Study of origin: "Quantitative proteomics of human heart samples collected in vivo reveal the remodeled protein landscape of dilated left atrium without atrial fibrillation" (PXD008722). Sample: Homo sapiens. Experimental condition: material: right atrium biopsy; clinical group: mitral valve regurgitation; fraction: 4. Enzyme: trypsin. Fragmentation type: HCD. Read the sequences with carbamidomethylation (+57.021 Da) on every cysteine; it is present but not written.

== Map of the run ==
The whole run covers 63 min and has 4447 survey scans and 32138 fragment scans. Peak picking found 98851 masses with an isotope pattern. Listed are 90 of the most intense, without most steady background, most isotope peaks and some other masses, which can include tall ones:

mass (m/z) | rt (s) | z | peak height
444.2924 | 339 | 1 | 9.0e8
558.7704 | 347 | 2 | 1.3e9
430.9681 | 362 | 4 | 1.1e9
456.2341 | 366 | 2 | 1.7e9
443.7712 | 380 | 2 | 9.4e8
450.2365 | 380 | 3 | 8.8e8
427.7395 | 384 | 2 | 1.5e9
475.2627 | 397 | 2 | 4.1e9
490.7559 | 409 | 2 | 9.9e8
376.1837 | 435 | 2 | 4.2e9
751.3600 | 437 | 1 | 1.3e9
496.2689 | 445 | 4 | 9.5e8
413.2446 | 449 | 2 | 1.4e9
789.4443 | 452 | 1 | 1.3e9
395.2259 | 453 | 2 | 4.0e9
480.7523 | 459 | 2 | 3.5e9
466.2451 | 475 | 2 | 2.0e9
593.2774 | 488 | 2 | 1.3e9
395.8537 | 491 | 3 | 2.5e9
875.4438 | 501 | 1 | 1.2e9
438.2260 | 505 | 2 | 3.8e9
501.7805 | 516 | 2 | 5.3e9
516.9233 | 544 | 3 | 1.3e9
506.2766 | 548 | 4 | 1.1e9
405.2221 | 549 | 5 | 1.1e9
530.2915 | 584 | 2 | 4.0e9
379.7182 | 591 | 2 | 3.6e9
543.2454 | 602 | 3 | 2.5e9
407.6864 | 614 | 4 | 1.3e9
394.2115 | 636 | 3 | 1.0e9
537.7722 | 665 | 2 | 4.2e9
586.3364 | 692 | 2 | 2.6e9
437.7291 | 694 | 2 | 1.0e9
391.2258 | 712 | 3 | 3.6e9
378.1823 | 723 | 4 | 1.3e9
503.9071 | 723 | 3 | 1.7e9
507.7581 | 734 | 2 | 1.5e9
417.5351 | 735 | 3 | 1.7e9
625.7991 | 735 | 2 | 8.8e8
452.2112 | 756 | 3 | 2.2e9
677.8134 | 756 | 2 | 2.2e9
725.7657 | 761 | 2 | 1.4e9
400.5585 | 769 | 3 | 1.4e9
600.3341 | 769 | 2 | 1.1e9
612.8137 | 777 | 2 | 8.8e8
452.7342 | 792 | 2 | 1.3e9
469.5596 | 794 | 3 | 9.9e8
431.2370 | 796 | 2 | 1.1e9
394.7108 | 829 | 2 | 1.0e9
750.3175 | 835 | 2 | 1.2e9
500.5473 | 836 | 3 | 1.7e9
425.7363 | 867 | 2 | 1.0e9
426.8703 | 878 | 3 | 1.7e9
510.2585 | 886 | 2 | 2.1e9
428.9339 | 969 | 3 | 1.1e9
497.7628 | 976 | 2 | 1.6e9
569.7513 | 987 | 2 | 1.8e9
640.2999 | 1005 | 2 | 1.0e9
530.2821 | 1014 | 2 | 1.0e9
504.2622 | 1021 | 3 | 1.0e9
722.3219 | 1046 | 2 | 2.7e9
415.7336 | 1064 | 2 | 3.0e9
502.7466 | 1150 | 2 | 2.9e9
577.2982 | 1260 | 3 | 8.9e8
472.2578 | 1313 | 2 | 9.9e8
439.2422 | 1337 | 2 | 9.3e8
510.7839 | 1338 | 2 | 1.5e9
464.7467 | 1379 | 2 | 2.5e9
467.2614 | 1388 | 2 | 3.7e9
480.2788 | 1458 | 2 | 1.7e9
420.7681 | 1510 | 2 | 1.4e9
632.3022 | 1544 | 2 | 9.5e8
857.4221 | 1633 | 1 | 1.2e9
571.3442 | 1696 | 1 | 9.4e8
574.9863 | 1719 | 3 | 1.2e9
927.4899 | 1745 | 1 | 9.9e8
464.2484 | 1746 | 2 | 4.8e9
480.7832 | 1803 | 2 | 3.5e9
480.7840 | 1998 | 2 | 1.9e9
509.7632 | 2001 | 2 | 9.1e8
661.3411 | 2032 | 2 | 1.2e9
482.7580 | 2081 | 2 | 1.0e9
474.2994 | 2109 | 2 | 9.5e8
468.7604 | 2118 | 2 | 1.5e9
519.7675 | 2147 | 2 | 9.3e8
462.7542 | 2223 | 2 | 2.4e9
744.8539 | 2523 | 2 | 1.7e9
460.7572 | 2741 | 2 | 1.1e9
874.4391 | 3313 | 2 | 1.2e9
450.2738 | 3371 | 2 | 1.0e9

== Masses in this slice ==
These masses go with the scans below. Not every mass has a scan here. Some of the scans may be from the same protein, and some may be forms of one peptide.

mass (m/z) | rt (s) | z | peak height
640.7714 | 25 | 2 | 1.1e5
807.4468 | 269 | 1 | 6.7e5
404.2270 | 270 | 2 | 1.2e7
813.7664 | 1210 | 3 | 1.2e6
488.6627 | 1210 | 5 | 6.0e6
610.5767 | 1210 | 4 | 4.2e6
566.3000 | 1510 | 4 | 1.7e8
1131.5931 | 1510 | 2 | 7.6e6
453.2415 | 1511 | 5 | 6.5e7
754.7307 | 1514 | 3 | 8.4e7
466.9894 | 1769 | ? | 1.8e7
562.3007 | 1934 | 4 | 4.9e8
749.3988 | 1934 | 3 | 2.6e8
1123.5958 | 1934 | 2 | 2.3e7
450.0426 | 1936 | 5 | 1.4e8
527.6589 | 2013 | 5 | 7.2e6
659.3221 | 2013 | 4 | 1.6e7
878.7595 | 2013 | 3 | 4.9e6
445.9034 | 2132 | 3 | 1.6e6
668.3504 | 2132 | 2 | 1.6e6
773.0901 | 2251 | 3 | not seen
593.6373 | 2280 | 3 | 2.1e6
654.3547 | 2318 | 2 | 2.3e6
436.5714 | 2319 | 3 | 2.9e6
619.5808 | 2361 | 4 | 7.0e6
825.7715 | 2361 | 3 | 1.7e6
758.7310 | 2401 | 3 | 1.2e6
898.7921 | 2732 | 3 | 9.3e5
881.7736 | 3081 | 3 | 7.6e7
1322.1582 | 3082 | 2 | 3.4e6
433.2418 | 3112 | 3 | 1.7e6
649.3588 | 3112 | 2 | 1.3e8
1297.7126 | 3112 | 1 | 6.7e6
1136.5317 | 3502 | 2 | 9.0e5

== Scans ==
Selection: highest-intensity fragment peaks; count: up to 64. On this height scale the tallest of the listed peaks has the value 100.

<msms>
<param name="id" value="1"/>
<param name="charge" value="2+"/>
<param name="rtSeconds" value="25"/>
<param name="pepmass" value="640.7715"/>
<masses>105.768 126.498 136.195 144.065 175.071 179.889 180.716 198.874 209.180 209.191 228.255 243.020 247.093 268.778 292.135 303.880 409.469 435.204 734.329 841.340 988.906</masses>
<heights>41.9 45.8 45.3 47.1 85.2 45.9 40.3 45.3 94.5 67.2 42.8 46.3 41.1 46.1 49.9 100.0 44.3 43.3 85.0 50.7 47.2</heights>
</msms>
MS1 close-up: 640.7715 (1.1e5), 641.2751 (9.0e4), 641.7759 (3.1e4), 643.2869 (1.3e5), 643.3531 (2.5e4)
Proposed peptides: unassigned

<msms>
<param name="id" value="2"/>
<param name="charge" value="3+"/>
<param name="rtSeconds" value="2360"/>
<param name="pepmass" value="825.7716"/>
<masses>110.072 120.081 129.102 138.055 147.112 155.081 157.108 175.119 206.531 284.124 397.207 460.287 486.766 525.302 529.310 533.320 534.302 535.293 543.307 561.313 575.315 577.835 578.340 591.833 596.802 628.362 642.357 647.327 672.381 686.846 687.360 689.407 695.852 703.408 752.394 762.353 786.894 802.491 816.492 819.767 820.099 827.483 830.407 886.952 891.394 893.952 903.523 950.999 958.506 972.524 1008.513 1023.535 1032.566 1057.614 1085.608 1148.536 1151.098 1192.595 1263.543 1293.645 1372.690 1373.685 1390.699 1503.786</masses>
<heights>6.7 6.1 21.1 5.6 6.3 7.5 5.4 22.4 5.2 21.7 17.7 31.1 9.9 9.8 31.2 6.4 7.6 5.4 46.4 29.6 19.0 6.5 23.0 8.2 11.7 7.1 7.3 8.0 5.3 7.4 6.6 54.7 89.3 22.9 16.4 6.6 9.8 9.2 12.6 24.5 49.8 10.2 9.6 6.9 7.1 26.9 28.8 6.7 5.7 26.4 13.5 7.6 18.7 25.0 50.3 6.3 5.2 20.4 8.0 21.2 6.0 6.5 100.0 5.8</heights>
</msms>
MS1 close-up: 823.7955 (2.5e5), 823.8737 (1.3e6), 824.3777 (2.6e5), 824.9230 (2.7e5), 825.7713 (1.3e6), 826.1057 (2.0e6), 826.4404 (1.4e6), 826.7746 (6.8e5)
Proposed peptides:
#1 RYAGLKPGELPTCESLKDTIAR | very high
From: Phosphoglycerate mutase 2 (PGAM2, P15259)
Ions assigned:
- y1, 175.119
- y4, 460.287
- y5, 575.315
- y6, 703.408
- y7, 816.492
- y8, 903.523
- y9, 1032.566
- y10, 1192.595
- y10^2, 596.802
- y11, 1293.645
- y11^2, 647.327
- y12, 1390.699
- y12^2, 695.852
- y13, 1503.786
- y13^2, 752.394
- y16^2, 893.952
- b5, 561.313
- b6, 689.407
- b9, 972.524
- b9^2, 486.766
- b10, 1085.608
- b10^2, 543.307
- b11^2, 591.833
- b12^2, 642.357
- b14^2, 786.894
- b15^2, 830.407
- b16^2, 886.952
- b17^2, 950.999
- b18^2, 1008.513
- b21^2, 1151.098
- y1-H2O, 157.108
- y12-H2O, 1372.690
- y12-H2O^2, 686.846
- b6-NH3, 672.381
- b10-H2O^2, 534.302
- a5, 533.320
- a10, 1057.614
- p-H2O^3, 819.767
- p-NH3^3, 820.099
- internal PG, 155.081
- internal PGE, 284.124
- internal PGEL, 397.207
- y12-H2O 13C, 1373.685

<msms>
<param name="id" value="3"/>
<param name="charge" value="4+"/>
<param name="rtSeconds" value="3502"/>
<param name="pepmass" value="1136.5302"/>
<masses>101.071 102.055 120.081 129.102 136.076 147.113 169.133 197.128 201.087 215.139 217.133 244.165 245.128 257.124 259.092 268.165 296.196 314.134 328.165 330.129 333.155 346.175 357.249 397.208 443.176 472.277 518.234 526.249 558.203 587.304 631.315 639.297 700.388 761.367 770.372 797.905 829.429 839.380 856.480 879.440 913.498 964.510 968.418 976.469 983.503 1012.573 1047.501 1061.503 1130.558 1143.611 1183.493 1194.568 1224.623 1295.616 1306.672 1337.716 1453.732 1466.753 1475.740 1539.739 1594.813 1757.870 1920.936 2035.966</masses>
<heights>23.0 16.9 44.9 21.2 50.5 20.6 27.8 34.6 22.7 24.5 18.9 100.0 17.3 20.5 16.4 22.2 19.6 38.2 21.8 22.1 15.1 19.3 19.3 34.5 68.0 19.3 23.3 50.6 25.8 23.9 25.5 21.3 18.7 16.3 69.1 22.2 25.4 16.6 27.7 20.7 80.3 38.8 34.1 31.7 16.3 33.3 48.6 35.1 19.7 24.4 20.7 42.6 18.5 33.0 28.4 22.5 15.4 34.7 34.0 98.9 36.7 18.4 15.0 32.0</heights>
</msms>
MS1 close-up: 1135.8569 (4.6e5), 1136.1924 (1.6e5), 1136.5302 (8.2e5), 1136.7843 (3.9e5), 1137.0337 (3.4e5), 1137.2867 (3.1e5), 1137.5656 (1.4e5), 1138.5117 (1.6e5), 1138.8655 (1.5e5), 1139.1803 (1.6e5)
Proposed peptides:
#1 ITVEEALAHPYLEQYYDPTDEPVAEEPFTFAM(ox)ELDDLPK at M+1 | very high
From: Mitogen-activated protein kinase 3 (MAPK3, P27361)
Ions assigned:
- y1, 147.113
- y2, 244.165
- y3, 357.249
- y4, 472.277
- y5, 587.304
- y6, 700.388
- y7, 829.429
- y8, 976.469
- y9, 1047.501
- y10, 1194.568
- y11, 1295.616
- y13, 1539.739
- y13^2, 770.372
- b2, 215.139
- b9, 964.510
- b11, 1224.623
- b12, 1337.716
- b13, 1466.753
- b14, 1594.813
- b14^2, 797.905
- b15, 1757.870
- b15^2, 879.440
- b16, 1920.936
- b17, 2035.966
- y1-H2O, 129.102
- y9-CH4SO, 983.503
- y13-CH4SO, 1475.740
- y13-H2O^2, 761.367
- b2-H2O, 197.128
- b3-H2O, 296.196
- internal EA, 201.087
- internal PF-CO, 217.133
- internal PF, 245.128
- internal EE, 259.092
- internal PVA, 268.165
- internal DPT, 314.134
- internal PFT-H2O, 328.165
- internal EEA, 330.129
- internal PFT, 346.175
- internal EPVA, 397.208
- internal PTDE, 443.176
- internal PVAEE, 526.249
- internal PTDEPV, 639.297
- imm. Q, 101.071
- imm. E, 102.055
- imm. F, 120.081
- imm. Y, 136.076

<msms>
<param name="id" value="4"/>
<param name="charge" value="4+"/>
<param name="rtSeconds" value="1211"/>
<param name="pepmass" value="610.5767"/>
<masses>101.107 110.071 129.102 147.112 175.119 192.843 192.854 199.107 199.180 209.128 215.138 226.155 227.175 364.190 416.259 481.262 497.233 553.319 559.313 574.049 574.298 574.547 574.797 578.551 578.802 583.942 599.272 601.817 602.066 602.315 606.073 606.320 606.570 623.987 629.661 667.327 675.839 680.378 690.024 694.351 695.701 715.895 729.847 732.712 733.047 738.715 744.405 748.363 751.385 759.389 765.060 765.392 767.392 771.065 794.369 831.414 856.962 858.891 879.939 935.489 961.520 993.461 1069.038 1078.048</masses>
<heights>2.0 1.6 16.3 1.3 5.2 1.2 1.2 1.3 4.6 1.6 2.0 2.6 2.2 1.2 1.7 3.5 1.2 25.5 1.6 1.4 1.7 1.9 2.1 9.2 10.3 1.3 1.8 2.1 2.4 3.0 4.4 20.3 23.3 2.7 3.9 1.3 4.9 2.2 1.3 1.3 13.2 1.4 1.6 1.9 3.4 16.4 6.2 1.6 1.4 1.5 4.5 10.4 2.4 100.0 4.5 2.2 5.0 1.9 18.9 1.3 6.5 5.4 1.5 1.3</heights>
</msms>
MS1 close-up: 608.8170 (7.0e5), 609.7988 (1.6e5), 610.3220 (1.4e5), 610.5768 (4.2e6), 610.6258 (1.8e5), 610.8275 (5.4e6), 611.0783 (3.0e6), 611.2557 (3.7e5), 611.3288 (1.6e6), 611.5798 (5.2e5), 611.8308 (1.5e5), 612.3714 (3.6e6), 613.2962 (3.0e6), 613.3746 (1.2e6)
Proposed peptides:
#1 KPESREPQGALERPPVDHGLAR | very high
From: 2-oxoadipate dehydrogenase complex component E1 (DHTKD1, Q96HY7)
Ions assigned:
- y1, 175.119
- y4, 416.259
- y5, 553.319
- y9, 961.520
- y9^2, 481.262
- y10^2, 559.313
- y12^2, 680.378
- y13^2, 715.895
- y14^2, 744.405
- y16^2, 856.962
- y19^3, 695.701
- y20^3, 738.715
- y21^3, 771.065
- y21^4, 578.551
- b2, 226.155
- b6^2, 364.190
- b17^3, 629.661
- b19^3, 694.351
- b2-NH3, 209.128
- a1, 101.107
- p-H2O^4, 606.073
- p-NH3^4, 606.320
- imm. H, 110.071
- y21^4 13C, 578.802
- p-NH3^4 13C, 606.570

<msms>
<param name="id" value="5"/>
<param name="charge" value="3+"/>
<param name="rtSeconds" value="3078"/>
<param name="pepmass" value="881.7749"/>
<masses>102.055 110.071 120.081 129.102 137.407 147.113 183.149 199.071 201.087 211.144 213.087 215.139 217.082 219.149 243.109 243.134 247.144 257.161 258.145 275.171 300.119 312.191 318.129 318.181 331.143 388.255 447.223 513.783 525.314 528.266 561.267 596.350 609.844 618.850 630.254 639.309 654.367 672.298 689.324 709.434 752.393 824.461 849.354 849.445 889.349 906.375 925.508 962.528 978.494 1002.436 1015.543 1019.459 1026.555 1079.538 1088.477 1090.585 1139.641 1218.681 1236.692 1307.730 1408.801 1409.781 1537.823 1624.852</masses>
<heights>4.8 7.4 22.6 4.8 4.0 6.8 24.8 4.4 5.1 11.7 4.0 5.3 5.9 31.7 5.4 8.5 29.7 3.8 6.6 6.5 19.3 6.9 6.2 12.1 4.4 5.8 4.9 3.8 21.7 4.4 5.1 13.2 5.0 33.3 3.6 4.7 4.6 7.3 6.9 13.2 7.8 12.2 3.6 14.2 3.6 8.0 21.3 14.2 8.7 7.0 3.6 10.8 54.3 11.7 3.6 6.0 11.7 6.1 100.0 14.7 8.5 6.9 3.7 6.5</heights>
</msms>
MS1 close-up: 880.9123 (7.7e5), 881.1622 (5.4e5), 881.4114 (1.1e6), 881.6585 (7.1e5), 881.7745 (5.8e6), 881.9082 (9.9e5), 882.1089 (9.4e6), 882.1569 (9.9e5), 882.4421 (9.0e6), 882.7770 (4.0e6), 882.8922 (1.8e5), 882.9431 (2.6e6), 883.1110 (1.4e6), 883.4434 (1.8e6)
Proposed peptides:
#1 VFAENQCGLSETAPITTDLAHIQK | very high
From: Myosin-binding protein H-like (MYBPHL, A2RUH7)
Ions assigned:
- y1, 147.113
- y2, 275.171
- y3, 388.255
- y4, 525.314
- y5, 596.350
- y6, 709.434
- y7, 824.461
- y8, 925.508
- y9, 1026.555
- y9^2, 513.783
- y10, 1139.641
- y11, 1236.692
- y11^2, 618.850
- y12, 1307.730
- y12^2, 654.367
- y14, 1537.823
- y15, 1624.852
- b2, 247.144
- b3, 318.181
- b4, 447.223
- b5, 561.267
- b6, 689.324
- b7, 849.354
- b8, 906.375
- b9, 1019.459
- y1-H2O, 129.102
- y2-H2O, 257.161
- y2-NH3, 258.145
- y11-H2O, 1218.681
- y11-H2O^2, 609.844
- b6-NH3, 672.298
- b8-NH3, 889.349
- b9-NH3, 1002.436
- b10-H2O, 1088.477
- a2, 219.149
- internal PI-CO, 183.149
- internal SE-H2O, 199.071
- internal AE, 201.087
- internal PI, 211.144
- internal IT, 215.139
- internal SE, 217.082
- internal NQ, 243.109
- internal SET-H2O, 300.119
- internal PIT, 312.191
- internal SET, 318.129
- internal CGL, 331.143
- internal PITTD, 528.266
- imm. E, 102.055
- imm. H, 110.071
- imm. F, 120.081

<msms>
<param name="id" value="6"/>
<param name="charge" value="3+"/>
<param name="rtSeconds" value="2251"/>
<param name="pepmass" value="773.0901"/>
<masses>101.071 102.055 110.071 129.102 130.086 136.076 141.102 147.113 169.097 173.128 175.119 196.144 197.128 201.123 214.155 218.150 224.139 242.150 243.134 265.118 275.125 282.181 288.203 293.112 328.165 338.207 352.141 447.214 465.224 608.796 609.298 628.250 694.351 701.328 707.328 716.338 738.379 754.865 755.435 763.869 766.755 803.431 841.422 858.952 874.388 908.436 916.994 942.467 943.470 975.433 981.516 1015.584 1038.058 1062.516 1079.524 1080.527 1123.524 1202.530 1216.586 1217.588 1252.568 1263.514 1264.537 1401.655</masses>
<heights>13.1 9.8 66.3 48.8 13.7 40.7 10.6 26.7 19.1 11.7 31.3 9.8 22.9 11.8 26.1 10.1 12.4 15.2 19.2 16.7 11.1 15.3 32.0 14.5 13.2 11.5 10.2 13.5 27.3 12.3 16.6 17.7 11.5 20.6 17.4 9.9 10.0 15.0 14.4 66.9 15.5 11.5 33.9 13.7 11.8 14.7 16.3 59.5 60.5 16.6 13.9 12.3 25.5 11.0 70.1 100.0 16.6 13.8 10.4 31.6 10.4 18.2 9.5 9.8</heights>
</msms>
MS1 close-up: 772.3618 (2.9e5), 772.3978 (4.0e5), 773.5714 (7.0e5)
Proposed peptides:
#1 QLLEVQLQQNKELENKYAK at M+1 | high
From: Golgin subfamily B member 1 (GOLGB1, Q14789)
Ions assigned:
- y1, 147.113
- y2, 218.150
- y13^2, 803.431
- y15^2, 916.994
- y16^2, 981.516
- y17^2, 1038.058
- b2, 242.150
- y1-H2O, 129.102
- y1-NH3, 130.086
- y2-NH3, 201.123
- y12-NH3^2, 738.379
- y14-NH3^2, 858.952
- b2-H2O, 224.139
- b3-NH3, 338.207
- a1, 101.071
- a2, 214.155
- p-H2O^3, 766.755
- imm. E, 102.055
- imm. Y, 136.076

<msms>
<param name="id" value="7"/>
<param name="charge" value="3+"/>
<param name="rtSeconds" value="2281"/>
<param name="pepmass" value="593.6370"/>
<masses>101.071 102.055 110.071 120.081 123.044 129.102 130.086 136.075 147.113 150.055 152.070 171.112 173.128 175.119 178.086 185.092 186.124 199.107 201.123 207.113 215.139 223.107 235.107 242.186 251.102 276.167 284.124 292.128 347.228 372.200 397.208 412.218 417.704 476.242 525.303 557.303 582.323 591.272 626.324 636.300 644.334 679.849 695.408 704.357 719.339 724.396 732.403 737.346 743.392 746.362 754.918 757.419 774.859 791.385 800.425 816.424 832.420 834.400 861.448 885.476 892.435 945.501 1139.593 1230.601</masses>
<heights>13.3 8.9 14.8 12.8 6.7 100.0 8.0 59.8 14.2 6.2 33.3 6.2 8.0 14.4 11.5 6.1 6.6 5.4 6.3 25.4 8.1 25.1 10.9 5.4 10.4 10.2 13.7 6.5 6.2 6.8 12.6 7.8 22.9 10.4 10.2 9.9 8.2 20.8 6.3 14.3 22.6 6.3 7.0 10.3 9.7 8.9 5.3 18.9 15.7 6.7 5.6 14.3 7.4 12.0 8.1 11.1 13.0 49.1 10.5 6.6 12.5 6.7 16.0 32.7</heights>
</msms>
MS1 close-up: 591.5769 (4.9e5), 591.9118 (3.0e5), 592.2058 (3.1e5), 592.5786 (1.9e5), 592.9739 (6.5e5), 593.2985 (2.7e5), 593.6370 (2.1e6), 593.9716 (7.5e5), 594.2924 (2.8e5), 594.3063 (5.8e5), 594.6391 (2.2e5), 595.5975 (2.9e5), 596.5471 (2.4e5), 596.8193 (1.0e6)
Proposed peptides: no reliable match

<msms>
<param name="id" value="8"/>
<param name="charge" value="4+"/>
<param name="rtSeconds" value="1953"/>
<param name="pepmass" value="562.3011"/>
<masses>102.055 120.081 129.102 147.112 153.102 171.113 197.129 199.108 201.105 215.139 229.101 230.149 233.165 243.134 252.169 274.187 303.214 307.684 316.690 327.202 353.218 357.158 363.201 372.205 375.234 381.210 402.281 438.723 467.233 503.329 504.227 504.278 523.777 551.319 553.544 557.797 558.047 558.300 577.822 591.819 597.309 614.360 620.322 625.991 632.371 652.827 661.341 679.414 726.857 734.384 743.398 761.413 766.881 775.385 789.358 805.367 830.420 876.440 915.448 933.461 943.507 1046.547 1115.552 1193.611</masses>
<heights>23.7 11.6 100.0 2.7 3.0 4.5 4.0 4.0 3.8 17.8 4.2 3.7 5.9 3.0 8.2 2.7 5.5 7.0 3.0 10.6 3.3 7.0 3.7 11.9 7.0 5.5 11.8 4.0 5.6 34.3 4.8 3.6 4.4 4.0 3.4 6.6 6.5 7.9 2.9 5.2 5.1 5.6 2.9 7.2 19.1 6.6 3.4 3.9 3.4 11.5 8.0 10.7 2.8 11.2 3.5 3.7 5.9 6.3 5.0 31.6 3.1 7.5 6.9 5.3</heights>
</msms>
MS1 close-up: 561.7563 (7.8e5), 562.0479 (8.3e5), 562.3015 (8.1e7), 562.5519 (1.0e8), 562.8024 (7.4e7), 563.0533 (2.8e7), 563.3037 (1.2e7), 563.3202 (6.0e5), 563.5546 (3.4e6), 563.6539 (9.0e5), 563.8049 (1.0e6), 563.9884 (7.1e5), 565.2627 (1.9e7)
Proposed peptides:
#1 ELKPTKPMQFLGDEETVRK | very high
From: Phosphoglycerate mutase 2 (PGAM2, P15259)
Ions assigned:
- y1, 147.112
- y2, 303.214
- y3, 402.281
- y4, 503.329
- y4^2, 252.169
- y5, 632.371
- y5^2, 316.690
- y6, 761.413
- y6^2, 381.210
- y7, 876.440
- y7^2, 438.723
- y8, 933.461
- y8^2, 467.233
- y9, 1046.547
- y9^2, 523.777
- y10, 1193.611
- y10^2, 597.309
- y11^2, 661.341
- y12^2, 726.857
- y13^2, 775.385
- y16^3, 625.991
- b2, 243.134
- b13^2, 743.398
- y1-H2O, 129.102
- y5-H2O, 614.360
- y5-H2O^2, 307.684
- y6-H2O^2, 372.205
- y8-H2O, 915.448
- y11-NH3^2, 652.827
- y13-NH3^2, 766.881
- y14-H2O^2, 830.420
- b3-H2O, 353.218
- b5-H2O, 551.319
- b6-H2O, 679.414
- b10-H2O^2, 591.819
- b13-H2O^2, 734.384
- a1, 102.055
- a2, 215.139
- p-H2O^4, 557.797
- p-NH3^4, 558.047
- internal LG, 171.113
- internal PT, 199.108
- internal PM-CO, 201.105
- internal PM, 229.101
- internal TK, 230.149
- internal KPT, 327.202
- internal PMQ, 357.158
- internal PMQF, 504.227
- imm. F, 120.081
- p-NH3^4 13C, 558.300

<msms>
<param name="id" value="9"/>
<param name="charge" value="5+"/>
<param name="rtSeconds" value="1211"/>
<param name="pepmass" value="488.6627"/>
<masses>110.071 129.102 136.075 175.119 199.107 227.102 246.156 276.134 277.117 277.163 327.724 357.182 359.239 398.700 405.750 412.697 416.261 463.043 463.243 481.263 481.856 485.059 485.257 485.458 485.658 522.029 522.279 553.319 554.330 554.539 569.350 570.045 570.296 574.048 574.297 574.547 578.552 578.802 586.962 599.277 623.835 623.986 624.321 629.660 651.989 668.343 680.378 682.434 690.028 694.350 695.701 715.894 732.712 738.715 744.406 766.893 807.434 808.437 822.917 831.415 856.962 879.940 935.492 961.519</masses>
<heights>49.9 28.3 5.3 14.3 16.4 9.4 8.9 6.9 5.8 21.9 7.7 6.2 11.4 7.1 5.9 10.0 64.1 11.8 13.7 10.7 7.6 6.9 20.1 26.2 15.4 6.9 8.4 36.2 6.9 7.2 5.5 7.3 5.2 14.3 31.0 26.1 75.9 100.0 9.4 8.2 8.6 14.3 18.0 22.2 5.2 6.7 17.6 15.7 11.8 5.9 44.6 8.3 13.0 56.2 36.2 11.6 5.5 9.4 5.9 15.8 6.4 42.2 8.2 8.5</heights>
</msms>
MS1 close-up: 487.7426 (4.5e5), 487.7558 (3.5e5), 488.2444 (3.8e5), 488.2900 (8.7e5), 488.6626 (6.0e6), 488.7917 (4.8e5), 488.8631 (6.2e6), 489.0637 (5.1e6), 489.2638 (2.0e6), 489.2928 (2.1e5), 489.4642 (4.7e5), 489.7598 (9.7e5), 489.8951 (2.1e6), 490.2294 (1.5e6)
The same neutral mass as scan 4, in a different charge state and at about the same time. Recurring here: that scan's y9, y9^2, y12^2, y13^2, y14^2, y16^2, y19^3 and y20^3.
Proposed peptides:
#1 KPESREPQGALERPPVDHGLAR | very high
From: 2-oxoadipate dehydrogenase complex component E1 (DHTKD1, Q96HY7)
Ions assigned:
- y1, 175.119
- y2, 246.156
- y3, 359.239
- y4, 416.261
- y5, 553.319
- y5^2, 277.163
- y6, 668.343
- y9, 961.519
- y9^2, 481.263
- y11^2, 623.835
- y12^2, 680.378
- y13^2, 715.894
- y14^2, 744.406
- y15^2, 808.437
- y16^2, 856.962
- y19^3, 695.701
- y20^3, 738.715
- y21^5, 463.043
- b17^3, 629.660
- b19^3, 694.350
- p-H2O^5, 485.059
- p-NH3^5, 485.257
- internal PE-CO, 199.107
- internal PE, 227.102
- internal PESRE, 599.277
- imm. H, 110.071
- y21^5 13C, 463.243
- p-NH3^5 13C, 485.458
- p-NH3^5 13C2, 485.658

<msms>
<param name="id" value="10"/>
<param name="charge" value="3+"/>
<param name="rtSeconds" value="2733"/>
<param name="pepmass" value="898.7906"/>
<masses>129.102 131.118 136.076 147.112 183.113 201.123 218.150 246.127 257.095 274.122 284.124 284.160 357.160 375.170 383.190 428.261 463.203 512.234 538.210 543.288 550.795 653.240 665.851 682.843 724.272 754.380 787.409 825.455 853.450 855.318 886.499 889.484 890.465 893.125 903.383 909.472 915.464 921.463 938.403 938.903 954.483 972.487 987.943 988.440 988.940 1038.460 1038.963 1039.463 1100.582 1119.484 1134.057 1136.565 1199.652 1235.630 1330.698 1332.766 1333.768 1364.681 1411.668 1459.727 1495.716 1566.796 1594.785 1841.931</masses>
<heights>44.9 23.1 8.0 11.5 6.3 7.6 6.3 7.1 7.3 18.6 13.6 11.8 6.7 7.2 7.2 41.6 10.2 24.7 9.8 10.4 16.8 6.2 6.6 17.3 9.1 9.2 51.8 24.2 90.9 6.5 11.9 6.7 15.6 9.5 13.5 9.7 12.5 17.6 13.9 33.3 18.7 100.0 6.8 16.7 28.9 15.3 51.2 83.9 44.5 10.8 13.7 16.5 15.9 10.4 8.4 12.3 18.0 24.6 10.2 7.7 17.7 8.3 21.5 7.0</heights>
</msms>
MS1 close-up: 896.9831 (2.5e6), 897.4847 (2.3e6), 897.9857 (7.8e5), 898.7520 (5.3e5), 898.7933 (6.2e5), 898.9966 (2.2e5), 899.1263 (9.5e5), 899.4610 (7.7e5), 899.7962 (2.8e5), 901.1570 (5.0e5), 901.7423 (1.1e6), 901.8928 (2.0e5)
Proposed peptides:
#1 RTEGVGPGVPGEVEMVKGQPFDVGPR | high
From: Mitogen-activated protein kinase 3 (MAPK3, P27361)
Ions assigned:
- y4, 428.261
- y7, 787.409
- y8, 915.464
- y9, 972.487
- y10, 1100.582
- y10^2, 550.795
- y11, 1199.652
- y12, 1330.698
- y12^2, 665.851
- y13, 1459.727
- y17, 1841.931
- y17^2, 921.463
- b5, 543.288
- b8, 754.380
- b9, 853.450
- b12, 1136.565
- b13, 1235.630
- b14, 1364.681
- b14^2, 682.843
- b15, 1495.716
- b16, 1594.785
- b19^2, 954.483
- b22^2, 1134.057
- a9, 825.455
- a16, 1566.796
- p-NH3^3, 893.125
- internal PGE, 284.124
- internal VPGE, 383.190
- internal PGEVE, 512.234

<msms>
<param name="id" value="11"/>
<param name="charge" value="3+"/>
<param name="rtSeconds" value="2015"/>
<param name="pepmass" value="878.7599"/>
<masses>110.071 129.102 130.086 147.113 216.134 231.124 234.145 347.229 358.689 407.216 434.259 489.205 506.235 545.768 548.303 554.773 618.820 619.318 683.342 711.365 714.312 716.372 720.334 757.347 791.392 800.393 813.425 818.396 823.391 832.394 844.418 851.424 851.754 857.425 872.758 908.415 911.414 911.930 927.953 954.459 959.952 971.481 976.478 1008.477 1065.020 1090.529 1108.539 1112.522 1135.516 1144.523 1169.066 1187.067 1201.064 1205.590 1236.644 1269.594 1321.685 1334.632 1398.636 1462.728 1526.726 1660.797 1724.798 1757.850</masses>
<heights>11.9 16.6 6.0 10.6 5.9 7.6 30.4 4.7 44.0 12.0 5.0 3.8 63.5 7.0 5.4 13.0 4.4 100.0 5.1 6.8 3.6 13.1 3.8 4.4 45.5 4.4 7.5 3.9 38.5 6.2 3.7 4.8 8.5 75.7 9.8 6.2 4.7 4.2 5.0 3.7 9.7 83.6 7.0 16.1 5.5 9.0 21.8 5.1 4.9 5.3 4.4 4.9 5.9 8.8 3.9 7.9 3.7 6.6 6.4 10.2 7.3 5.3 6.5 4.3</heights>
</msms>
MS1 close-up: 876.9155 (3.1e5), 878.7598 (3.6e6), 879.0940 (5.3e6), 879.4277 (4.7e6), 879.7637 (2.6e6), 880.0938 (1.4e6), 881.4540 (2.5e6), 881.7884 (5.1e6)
Proposed peptides:
#1 RSFDIPPPPM(ox)DEKHPYYNSISK | very high
From: Phosphoglycerate mutase 2 (PGAM2, P15259)
Ions assigned:
- y1, 147.113
- y2, 234.145
- y3, 347.229
- y4, 434.259
- y5, 548.303
- y6, 711.365
- y8, 971.481
- y9, 1108.539
- y9^2, 554.773
- y10, 1236.644
- y10^2, 618.820
- y11^2, 683.342
- y14, 1724.798
- y16^2, 959.952
- y17^2, 1008.477
- y18^2, 1065.020
- b4, 506.235
- b5, 619.318
- b6, 716.372
- b6^2, 358.689
- b7, 813.425
- b7^2, 407.216
- b11, 1269.594
- b12, 1398.636
- b13, 1526.726
- b14^2, 832.394
- b19^2, 1144.523
- b20^2, 1201.064
- y1-H2O, 129.102
- y1-NH3, 130.086
- y2-H2O, 216.134
- y8-NH3, 954.459
- y9-H2O, 1090.529
- y9-H2O^2, 545.768
- y14-CH4SO, 1660.797
- y15-CH4SO, 1757.850
- y16-CH4SO^2, 927.953
- y17-CH4SO^2, 976.478
- y20-H2O^2, 1187.067
- b4-NH3, 489.205
- b11-CH4SO, 1205.590
- b12-CH4SO, 1334.632
- b13-CH4SO, 1462.728
- b14-H2O^2, 823.391
- b19-H2O^2, 1135.516
- p-CH4SO^3, 857.425
- p-H2O^3, 872.758
- internal PPM(ox)DEK, 714.312
- imm. H, 110.071

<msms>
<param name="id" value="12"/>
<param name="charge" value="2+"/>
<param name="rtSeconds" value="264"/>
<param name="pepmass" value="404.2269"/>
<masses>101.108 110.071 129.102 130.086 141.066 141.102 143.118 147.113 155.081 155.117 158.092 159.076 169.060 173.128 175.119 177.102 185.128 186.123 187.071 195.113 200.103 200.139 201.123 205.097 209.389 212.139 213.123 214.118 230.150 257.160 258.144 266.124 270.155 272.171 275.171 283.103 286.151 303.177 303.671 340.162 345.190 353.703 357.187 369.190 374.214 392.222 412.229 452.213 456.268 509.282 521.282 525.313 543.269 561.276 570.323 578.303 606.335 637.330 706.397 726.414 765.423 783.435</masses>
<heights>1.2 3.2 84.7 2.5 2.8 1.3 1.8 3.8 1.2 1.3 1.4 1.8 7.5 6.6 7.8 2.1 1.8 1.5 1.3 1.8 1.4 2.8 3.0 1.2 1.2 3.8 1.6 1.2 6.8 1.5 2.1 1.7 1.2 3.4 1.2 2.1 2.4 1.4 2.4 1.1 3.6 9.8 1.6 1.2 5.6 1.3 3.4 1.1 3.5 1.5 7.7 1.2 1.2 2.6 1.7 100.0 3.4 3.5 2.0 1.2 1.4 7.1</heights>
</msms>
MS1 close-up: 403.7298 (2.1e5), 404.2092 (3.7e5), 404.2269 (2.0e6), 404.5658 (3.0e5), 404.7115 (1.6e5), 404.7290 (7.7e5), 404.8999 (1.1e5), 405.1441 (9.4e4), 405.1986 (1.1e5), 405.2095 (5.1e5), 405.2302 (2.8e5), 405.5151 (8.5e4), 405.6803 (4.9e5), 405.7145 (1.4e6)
Proposed peptides:
#1 TKGFAQR | very high
From: Myosin-binding protein H-like (MYBPHL, A2RUH7)
Ions assigned:
- y1, 175.119
- y2, 303.177
- y3, 374.214
- y4, 521.282
- y5, 578.303
- y6, 706.397
- y6^2, 353.703
- b2, 230.150
- y1-NH3, 158.092
- y2-NH3, 286.151
- y3-NH3, 357.187
- y5-NH3, 561.276
- y6-NH3^2, 345.190
- b2-H2O, 212.139
- b2-NH3, 213.123
- internal GF-CO, 177.102
- internal KG, 186.123
- internal AQ, 200.103
- internal GF, 205.097
- imm. K, 101.108

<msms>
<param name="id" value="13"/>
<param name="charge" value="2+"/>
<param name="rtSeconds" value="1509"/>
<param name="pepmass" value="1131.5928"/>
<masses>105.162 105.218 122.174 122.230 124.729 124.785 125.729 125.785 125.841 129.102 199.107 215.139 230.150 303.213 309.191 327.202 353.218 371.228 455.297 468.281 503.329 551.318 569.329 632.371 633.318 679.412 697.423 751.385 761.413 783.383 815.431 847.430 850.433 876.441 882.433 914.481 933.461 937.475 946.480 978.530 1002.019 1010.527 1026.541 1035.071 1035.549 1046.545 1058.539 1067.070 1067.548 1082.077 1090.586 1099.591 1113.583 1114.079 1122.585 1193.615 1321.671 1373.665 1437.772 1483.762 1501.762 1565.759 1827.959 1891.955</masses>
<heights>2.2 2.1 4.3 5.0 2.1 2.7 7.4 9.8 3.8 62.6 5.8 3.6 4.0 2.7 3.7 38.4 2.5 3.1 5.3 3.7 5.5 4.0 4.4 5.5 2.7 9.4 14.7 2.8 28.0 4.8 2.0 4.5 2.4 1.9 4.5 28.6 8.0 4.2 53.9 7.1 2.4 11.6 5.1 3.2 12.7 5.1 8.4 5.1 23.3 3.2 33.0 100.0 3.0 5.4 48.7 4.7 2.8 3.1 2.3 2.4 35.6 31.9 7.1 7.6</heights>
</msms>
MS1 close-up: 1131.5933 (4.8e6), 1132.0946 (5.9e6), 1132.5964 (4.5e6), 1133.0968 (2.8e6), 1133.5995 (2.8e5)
Against scan 8, the neutral mass is about 16.00 Da heavier. Shared peaks include scan 8's y2, y4, y5, y6, y7, y8, y9 and y10. Moved by the same mass, divided by the ion's charge: scan 8's b13^2 to 751.385, y13^2 to 783.383.
Proposed peptides:
#1 ELKPTKPM(ox)QFLGDEETVRK | very high
From: Phosphoglycerate mutase 2 (PGAM2, P15259)
Ions assigned:
- y2, 303.213
- y4, 503.329
- y5, 632.371
- y6, 761.413
- y7, 876.441
- y8, 933.461
- y9, 1046.545
- y10, 1193.615
- y11, 1321.671
- y13, 1565.759
- y13^2, 783.383
- y14^2, 847.430
- y16, 1891.955
- y16^2, 946.480
- y17^2, 1010.527
- y18^2, 1067.070
- b3, 371.228
- b4, 468.281
- b5, 569.329
- b6, 697.423
- b13, 1501.762
- b13^2, 751.385
- b18^2, 1058.539
- y1-H2O, 129.102
- y14-CH4SO^2, 815.431
- y16-CH4SO, 1827.959
- y16-CH4SO^2, 914.481
- y16-H2O^2, 937.475
- y17-CH4SO^2, 978.530
- y17-NH3^2, 1002.019
- y18-CH4SO^2, 1035.071
- b3-H2O, 353.218
- b5-H2O, 551.318
- b6-H2O, 679.412
- b13-CH4SO, 1437.772
- b13-H2O, 1483.762
- a2, 215.139
- p-CH4SO^2, 1099.591
- p-H2O^2, 1122.585
- internal PT, 199.107
- internal TK, 230.150
- internal KPT-H2O, 309.191
- internal KPT, 327.202
- internal KPTK, 455.297

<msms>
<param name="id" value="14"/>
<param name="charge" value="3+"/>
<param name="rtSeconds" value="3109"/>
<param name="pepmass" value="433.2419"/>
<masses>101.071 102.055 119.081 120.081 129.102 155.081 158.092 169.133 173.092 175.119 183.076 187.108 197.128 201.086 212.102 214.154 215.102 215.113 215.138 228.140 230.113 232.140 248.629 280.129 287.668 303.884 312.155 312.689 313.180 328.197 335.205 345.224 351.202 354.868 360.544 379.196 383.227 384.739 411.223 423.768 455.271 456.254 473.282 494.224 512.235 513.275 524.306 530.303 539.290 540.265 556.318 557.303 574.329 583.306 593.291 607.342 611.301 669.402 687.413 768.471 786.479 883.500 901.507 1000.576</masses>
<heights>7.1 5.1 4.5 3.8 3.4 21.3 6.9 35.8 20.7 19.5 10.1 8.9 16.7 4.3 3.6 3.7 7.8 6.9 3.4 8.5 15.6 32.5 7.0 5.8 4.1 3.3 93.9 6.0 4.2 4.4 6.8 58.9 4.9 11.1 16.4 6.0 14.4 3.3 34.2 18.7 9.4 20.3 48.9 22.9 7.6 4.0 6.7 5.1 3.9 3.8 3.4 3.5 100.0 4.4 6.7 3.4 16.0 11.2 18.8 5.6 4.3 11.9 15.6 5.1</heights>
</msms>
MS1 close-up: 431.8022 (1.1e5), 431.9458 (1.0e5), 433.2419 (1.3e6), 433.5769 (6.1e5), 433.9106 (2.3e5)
Proposed peptides:
#1 EAPVDVLTQIGR | very high
From: Voltage-gated monoatomic cation channel TMEM109 (TMEM109, Q9BVC6)
Ions assigned:
- y1, 175.119
- y2, 232.140
- y3, 345.224
- y4, 473.282
- y5, 574.329
- y5^2, 287.668
- y6, 687.413
- y7, 786.479
- y8, 901.507
- y9, 1000.576
- b2, 201.086
- b5, 512.235
- b6, 611.301
- y1-NH3, 158.092
- y2-NH3, 215.113
- y3-NH3, 328.197
- y4-H2O, 455.271
- y4-NH3, 456.254
- y5-H2O, 556.318
- y5-NH3, 557.303
- y6-H2O, 669.402
- y6-H2O^2, 335.205
- y7-H2O, 768.471
- y7-H2O^2, 384.739
- y8-H2O, 883.500
- b2-H2O, 183.076
- b3-H2O, 280.129
- b4-H2O, 379.196
- b5-H2O, 494.224
- b6-H2O, 593.291
- a1, 102.055
- a2, 173.092
- a6, 583.306
- internal PV-CO, 169.133
- internal VD-CO, 187.108
- internal PV, 197.128
- internal TQ-H2O, 212.102
- internal VD, 215.102
- internal LT, 215.138
- internal TQ, 230.113
- internal PVD, 312.155
- internal PVDV, 411.223
- internal PVDVL, 524.306
- imm. Q, 101.071

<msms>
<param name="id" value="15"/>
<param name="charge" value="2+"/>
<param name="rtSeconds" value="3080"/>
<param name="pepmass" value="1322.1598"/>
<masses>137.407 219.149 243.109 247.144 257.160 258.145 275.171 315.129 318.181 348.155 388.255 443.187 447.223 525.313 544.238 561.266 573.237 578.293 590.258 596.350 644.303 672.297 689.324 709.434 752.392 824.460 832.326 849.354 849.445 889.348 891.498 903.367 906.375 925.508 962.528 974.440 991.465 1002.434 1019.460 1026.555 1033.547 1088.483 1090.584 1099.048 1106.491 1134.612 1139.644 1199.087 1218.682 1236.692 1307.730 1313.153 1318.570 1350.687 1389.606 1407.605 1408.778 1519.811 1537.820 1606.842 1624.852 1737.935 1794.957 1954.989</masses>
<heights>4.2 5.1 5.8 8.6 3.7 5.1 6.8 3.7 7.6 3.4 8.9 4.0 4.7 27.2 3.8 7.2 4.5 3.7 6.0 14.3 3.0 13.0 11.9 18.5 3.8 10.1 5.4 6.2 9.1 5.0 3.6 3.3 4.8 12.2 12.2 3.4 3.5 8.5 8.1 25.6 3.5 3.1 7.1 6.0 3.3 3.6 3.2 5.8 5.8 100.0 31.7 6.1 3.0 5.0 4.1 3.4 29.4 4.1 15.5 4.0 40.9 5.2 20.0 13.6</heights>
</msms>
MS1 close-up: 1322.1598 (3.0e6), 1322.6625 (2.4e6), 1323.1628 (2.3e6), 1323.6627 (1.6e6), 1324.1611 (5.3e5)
The same neutral mass as scan 5, at another charge and at about the same time. Shared peaks include that scan's y7, y8, y9, y10, y11, y12, y14 and y15.
Proposed peptides:
#1 VFAENQCGLSETAPITTDLAHIQK | very high
From: Myosin-binding protein H-like (MYBPHL, A2RUH7)
Ions assigned:
- y2, 275.171
- y3, 388.255
- y4, 525.313
- y5, 596.350
- y6, 709.434
- y7, 824.460
- y8, 925.508
- y9, 1026.555
- y10, 1139.644
- y11, 1236.692
- y12, 1307.730
- y13, 1408.778
- y14, 1537.820
- y15, 1624.852
- y16, 1737.935
- y17, 1794.957
- y18, 1954.989
- y20^2, 1099.048
- y22^2, 1199.087
- b2, 247.144
- b3, 318.181
- b4, 447.223
- b5, 561.266
- b6, 689.324
- b7, 849.354
- b8, 906.375
- b9, 1019.460
- b10, 1106.491
- y2-H2O, 257.160
- y2-NH3, 258.145
- y11-H2O, 1218.682
- y14-H2O, 1519.811
- y15-H2O, 1606.842
- b5-NH3, 544.238
- b6-NH3, 672.297
- b7-NH3, 832.326
- b8-NH3, 889.348
- b9-NH3, 1002.434
- b10-H2O, 1088.483
- b12-H2O, 1318.570
- b13-H2O, 1389.606
- a2, 219.149
- a9, 991.465
- p-H2O^2, 1313.153
- internal NQ, 243.109
- internal AEN, 315.129
- internal FAE, 348.155
- internal AENQ, 443.187

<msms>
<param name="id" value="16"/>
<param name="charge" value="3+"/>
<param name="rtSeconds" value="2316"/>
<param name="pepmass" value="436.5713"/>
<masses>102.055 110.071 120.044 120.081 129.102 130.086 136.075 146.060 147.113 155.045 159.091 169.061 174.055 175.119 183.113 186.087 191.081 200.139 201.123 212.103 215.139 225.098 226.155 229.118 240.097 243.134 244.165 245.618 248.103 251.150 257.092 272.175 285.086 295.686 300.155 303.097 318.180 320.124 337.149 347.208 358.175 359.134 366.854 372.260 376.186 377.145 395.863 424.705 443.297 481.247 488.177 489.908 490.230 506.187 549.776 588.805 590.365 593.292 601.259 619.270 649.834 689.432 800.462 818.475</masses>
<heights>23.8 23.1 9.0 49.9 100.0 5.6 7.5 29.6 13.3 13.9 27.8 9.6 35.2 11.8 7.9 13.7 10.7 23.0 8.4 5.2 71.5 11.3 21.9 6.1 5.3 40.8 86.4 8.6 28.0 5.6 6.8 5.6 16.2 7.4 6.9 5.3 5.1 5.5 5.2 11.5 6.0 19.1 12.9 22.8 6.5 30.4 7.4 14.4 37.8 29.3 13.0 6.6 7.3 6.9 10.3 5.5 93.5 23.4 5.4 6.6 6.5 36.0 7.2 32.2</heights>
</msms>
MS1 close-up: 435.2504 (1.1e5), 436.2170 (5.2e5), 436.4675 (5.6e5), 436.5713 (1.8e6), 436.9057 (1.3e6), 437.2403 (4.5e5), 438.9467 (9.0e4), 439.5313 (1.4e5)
Proposed peptides:
#1 LEGW(kyn)EVFAKPK | high
From: NADH dehydrogenase [ubiquinone] 1 alpha subcomplex subunit 11 (NDUFA11, Q86Y39)
Ions assigned:
- y1, 147.113
- y2, 244.165
- y3, 372.260
- y4, 443.297
- y5, 590.365
- y5^2, 295.686
- y6, 689.432
- y7, 818.475
- b2, 243.134
- b3, 300.155
- b4, 490.230
- b5, 619.270
- y1-H2O, 129.102
- y1-NH3, 130.086
- y2-H2O, 226.155
- y7-H2O, 800.462
- y10-H2O^2, 588.805
- b5-H2O, 601.259
- a2, 215.139
- internal AK, 200.139
- internal EV-CO, 201.123
- internal EV, 229.118
- internal GW(kyn), 248.103
- internal VFA, 318.180
- internal W(kyn)E, 320.124
- internal FAK, 347.208
- internal EVF-H2O, 358.175
- internal EGW(kyn)-H2O, 359.134
- internal EVF, 376.186
- internal EGW(kyn), 377.145
- internal EGW(kyn)E, 506.187
- imm. E, 102.055
- imm. F, 120.081
- imm. W, 159.091

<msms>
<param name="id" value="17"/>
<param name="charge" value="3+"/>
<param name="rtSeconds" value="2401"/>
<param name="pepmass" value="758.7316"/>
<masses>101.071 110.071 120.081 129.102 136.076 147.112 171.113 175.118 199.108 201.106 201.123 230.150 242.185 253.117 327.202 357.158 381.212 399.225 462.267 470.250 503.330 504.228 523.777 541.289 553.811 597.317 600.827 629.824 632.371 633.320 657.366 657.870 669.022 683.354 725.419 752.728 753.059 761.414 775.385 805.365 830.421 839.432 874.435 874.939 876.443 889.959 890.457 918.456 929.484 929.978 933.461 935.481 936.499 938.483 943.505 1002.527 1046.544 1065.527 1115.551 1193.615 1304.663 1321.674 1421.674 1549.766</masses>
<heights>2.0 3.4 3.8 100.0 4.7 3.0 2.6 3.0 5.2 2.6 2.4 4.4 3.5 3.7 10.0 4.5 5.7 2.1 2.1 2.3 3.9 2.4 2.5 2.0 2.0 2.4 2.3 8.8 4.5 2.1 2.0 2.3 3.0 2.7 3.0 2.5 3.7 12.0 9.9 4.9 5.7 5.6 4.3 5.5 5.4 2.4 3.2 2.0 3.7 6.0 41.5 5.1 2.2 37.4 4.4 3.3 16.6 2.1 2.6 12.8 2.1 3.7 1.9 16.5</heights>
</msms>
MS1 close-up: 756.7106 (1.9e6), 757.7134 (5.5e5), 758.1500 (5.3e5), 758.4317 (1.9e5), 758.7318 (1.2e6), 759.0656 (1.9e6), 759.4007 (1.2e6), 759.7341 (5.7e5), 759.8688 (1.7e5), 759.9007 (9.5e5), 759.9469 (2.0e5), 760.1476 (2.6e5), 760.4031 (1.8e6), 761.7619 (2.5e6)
Compared with scan 8, the neutral mass is about 28.00 Da heavier. Shared peaks include that scan's y6, y6^2, y7, y8, y9, y9^2, y10 and y13^2.
Proposed peptides:
#1 (fo)-ELKPTKPMQFLGDEETVRK | moderate
From: Phosphoglycerate mutase 2 (PGAM2, P15259), if the peptide is right
Ions assigned:
- y1, 147.112
- y4, 503.330
- y5, 632.371
- y6, 761.414
- y6^2, 381.212
- y7, 876.443
- y8, 933.461
- y9, 1046.544
- y9^2, 523.777
- y10, 1193.615
- y11, 1321.674
- y13, 1549.766
- y13^2, 775.385
- y14^2, 839.432
- y15^2, 889.959
- y16^2, 938.483
- y17^2, 1002.527
- b3, 399.225
- b5, 597.317
- b6, 725.419
- b9^2, 541.289
- y1-H2O, 129.102
- y14-H2O^2, 830.421
- y16-H2O^2, 929.484
- y16-NH3^2, 929.978
- b2-H2O, 253.117
- p-H2O^3, 752.728
- p-NH3^3, 753.059
- internal LG, 171.113
- internal PT, 199.108
- internal TV, 201.123
- internal TK, 230.150
- internal LK, 242.185
- internal KPT, 327.202
- internal PMQ, 357.158
- internal PMQF, 504.228
- internal PTKPMQ, 683.354
- imm. Q, 101.071
- imm. F, 120.081
- y15^2 13C, 890.457

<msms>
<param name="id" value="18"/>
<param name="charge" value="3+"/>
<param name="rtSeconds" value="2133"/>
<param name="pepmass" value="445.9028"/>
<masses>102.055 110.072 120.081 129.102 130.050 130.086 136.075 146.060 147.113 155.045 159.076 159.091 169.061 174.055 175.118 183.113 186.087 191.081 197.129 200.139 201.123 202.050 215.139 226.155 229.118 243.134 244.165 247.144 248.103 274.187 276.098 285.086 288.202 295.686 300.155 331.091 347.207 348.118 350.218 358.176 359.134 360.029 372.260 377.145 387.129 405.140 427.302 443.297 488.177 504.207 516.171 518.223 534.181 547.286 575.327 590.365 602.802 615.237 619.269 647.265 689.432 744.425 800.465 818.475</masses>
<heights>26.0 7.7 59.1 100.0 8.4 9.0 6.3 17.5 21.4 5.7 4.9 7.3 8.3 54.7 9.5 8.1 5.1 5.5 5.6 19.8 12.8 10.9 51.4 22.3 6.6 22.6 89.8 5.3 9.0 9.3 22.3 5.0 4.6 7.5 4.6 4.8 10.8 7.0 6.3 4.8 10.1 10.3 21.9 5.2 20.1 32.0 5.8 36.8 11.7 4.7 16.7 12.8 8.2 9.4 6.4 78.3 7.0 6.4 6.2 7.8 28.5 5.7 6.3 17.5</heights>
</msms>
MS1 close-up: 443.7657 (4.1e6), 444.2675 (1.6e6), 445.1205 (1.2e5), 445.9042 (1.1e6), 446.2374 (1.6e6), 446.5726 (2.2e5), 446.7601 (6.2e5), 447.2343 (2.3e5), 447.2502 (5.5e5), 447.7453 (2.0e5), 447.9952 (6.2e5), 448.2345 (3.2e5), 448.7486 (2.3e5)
Compared with scan 16, this peptide measures about 27.99 Da heavier. Recurring here: that scan's y1, y2, y3, y4, y5, y5^2, y6 and y7. Shifted by that mass: scan 16's b4 to 518.223, b5 to 647.265.
Proposed peptides:
#1 LEGW(diox)EVFAKPK | high
From: NADH dehydrogenase [ubiquinone] 1 alpha subcomplex subunit 11 (NDUFA11, Q86Y39)
Ions assigned:
- y1, 147.113
- y2, 244.165
- y3, 372.260
- y4, 443.297
- y5, 590.365
- y5^2, 295.686
- y6, 689.432
- y7, 818.475
- y9^2, 547.286
- b2, 243.134
- b3, 300.155
- b4, 518.223
- b5, 647.265
- y1-H2O, 129.102
- y1-NH3, 130.086
- y2-H2O, 226.155
- y7-H2O, 800.465
- y10-H2O^2, 602.802
- a2, 215.139
- a5, 619.269
- internal AK, 200.139
- internal EV-CO, 201.123
- internal EV, 229.118
- internal VF, 247.144
- internal GW(diox)-CO, 248.103
- internal GW(diox), 276.098
- internal FAK, 347.207
- internal W(diox)E, 348.118
- internal EGW(diox)-H2O, 387.129
- internal EGW(diox), 405.140
- internal GW(diox)EV, 504.207
- internal EGW(diox)E, 534.181
- imm. E, 102.055
- imm. F, 120.081
- imm. W, 159.091

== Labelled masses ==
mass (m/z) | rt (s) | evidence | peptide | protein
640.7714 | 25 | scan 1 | unlabelled | -
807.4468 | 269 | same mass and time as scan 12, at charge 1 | TKGFAQR | MYBPHL
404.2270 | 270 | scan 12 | TKGFAQR | MYBPHL
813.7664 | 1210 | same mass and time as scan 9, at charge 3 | KPESREPQGALERPPVDHGLAR | DHTKD1
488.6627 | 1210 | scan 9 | KPESREPQGALERPPVDHGLAR | DHTKD1
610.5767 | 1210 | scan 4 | KPESREPQGALERPPVDHGLAR | DHTKD1
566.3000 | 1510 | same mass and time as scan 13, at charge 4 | ELKPTKPM(ox)QFLGDEETVRK | PGAM2
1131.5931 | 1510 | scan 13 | ELKPTKPM(ox)QFLGDEETVRK | PGAM2
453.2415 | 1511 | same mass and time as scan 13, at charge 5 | ELKPTKPM(ox)QFLGDEETVRK | PGAM2
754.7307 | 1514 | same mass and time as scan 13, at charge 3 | ELKPTKPM(ox)QFLGDEETVRK | PGAM2
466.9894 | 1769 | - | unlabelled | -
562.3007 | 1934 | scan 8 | ELKPTKPMQFLGDEETVRK | PGAM2
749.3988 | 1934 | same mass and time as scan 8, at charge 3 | ELKPTKPMQFLGDEETVRK | PGAM2
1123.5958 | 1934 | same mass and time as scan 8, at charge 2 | ELKPTKPMQFLGDEETVRK | PGAM2
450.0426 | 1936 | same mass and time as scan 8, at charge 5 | ELKPTKPMQFLGDEETVRK | PGAM2
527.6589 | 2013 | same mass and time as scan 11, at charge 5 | RSFDIPPPPM(ox)DEKHPYYNSISK | PGAM2
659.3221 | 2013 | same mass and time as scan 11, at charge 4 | RSFDIPPPPM(ox)DEKHPYYNSISK | PGAM2
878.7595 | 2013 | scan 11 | RSFDIPPPPM(ox)DEKHPYYNSISK | PGAM2
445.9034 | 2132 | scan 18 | LEGW(diox)EVFAKPK | NDUFA11
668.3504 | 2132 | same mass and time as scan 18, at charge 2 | LEGW(diox)EVFAKPK | NDUFA11
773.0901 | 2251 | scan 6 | QLLEVQLQQNKELENKYAK at M+1 | GOLGB1
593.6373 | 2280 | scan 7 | unlabelled | -
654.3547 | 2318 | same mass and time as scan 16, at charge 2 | LEGW(kyn)EVFAKPK | NDUFA11
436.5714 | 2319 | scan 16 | LEGW(kyn)EVFAKPK | NDUFA11
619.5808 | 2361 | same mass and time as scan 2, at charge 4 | RYAGLKPGELPTCESLKDTIAR | PGAM2
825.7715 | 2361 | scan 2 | RYAGLKPGELPTCESLKDTIAR | PGAM2
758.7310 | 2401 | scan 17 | (fo)-ELKPTKPMQFLGDEETVRK (uncertain) | PGAM2, if the peptide is right
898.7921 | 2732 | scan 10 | RTEGVGPGVPGEVEMVKGQPFDVGPR | MAPK3
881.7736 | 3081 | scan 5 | VFAENQCGLSETAPITTDLAHIQK | MYBPHL
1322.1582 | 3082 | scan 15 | VFAENQCGLSETAPITTDLAHIQK | MYBPHL
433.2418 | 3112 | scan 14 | EAPVDVLTQIGR | TMEM109
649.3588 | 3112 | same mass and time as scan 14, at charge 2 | EAPVDVLTQIGR | TMEM109
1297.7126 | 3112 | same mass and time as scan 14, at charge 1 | EAPVDVLTQIGR | TMEM109
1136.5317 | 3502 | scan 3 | ITVEEALAHPYLEQYYDPTDEPVAEEPFTFAM(ox)ELDDLPK at M+1 | MAPK3

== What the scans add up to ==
- Scans 2, 8, 11 and 13: 3 peptides of Phosphoglycerate mutase 2 (PGAM2, P15259). These scans cover residues 117-138, 141-162 and 223-241 of its 253 residues. Scan 17 may belong here too.
- Scans 3 and 10: 2 peptides of Mitogen-activated protein kinase 3 (MAPK3, P27361). These scans cover residues 16-41 and 319-357 of its 379 residues.
- Scans 5, 12 and 15: 2 peptides of Myosin-binding protein H-like (MYBPHL, A2RUH7). These scans cover residues 219-242 and 249-255 of its 354 residues.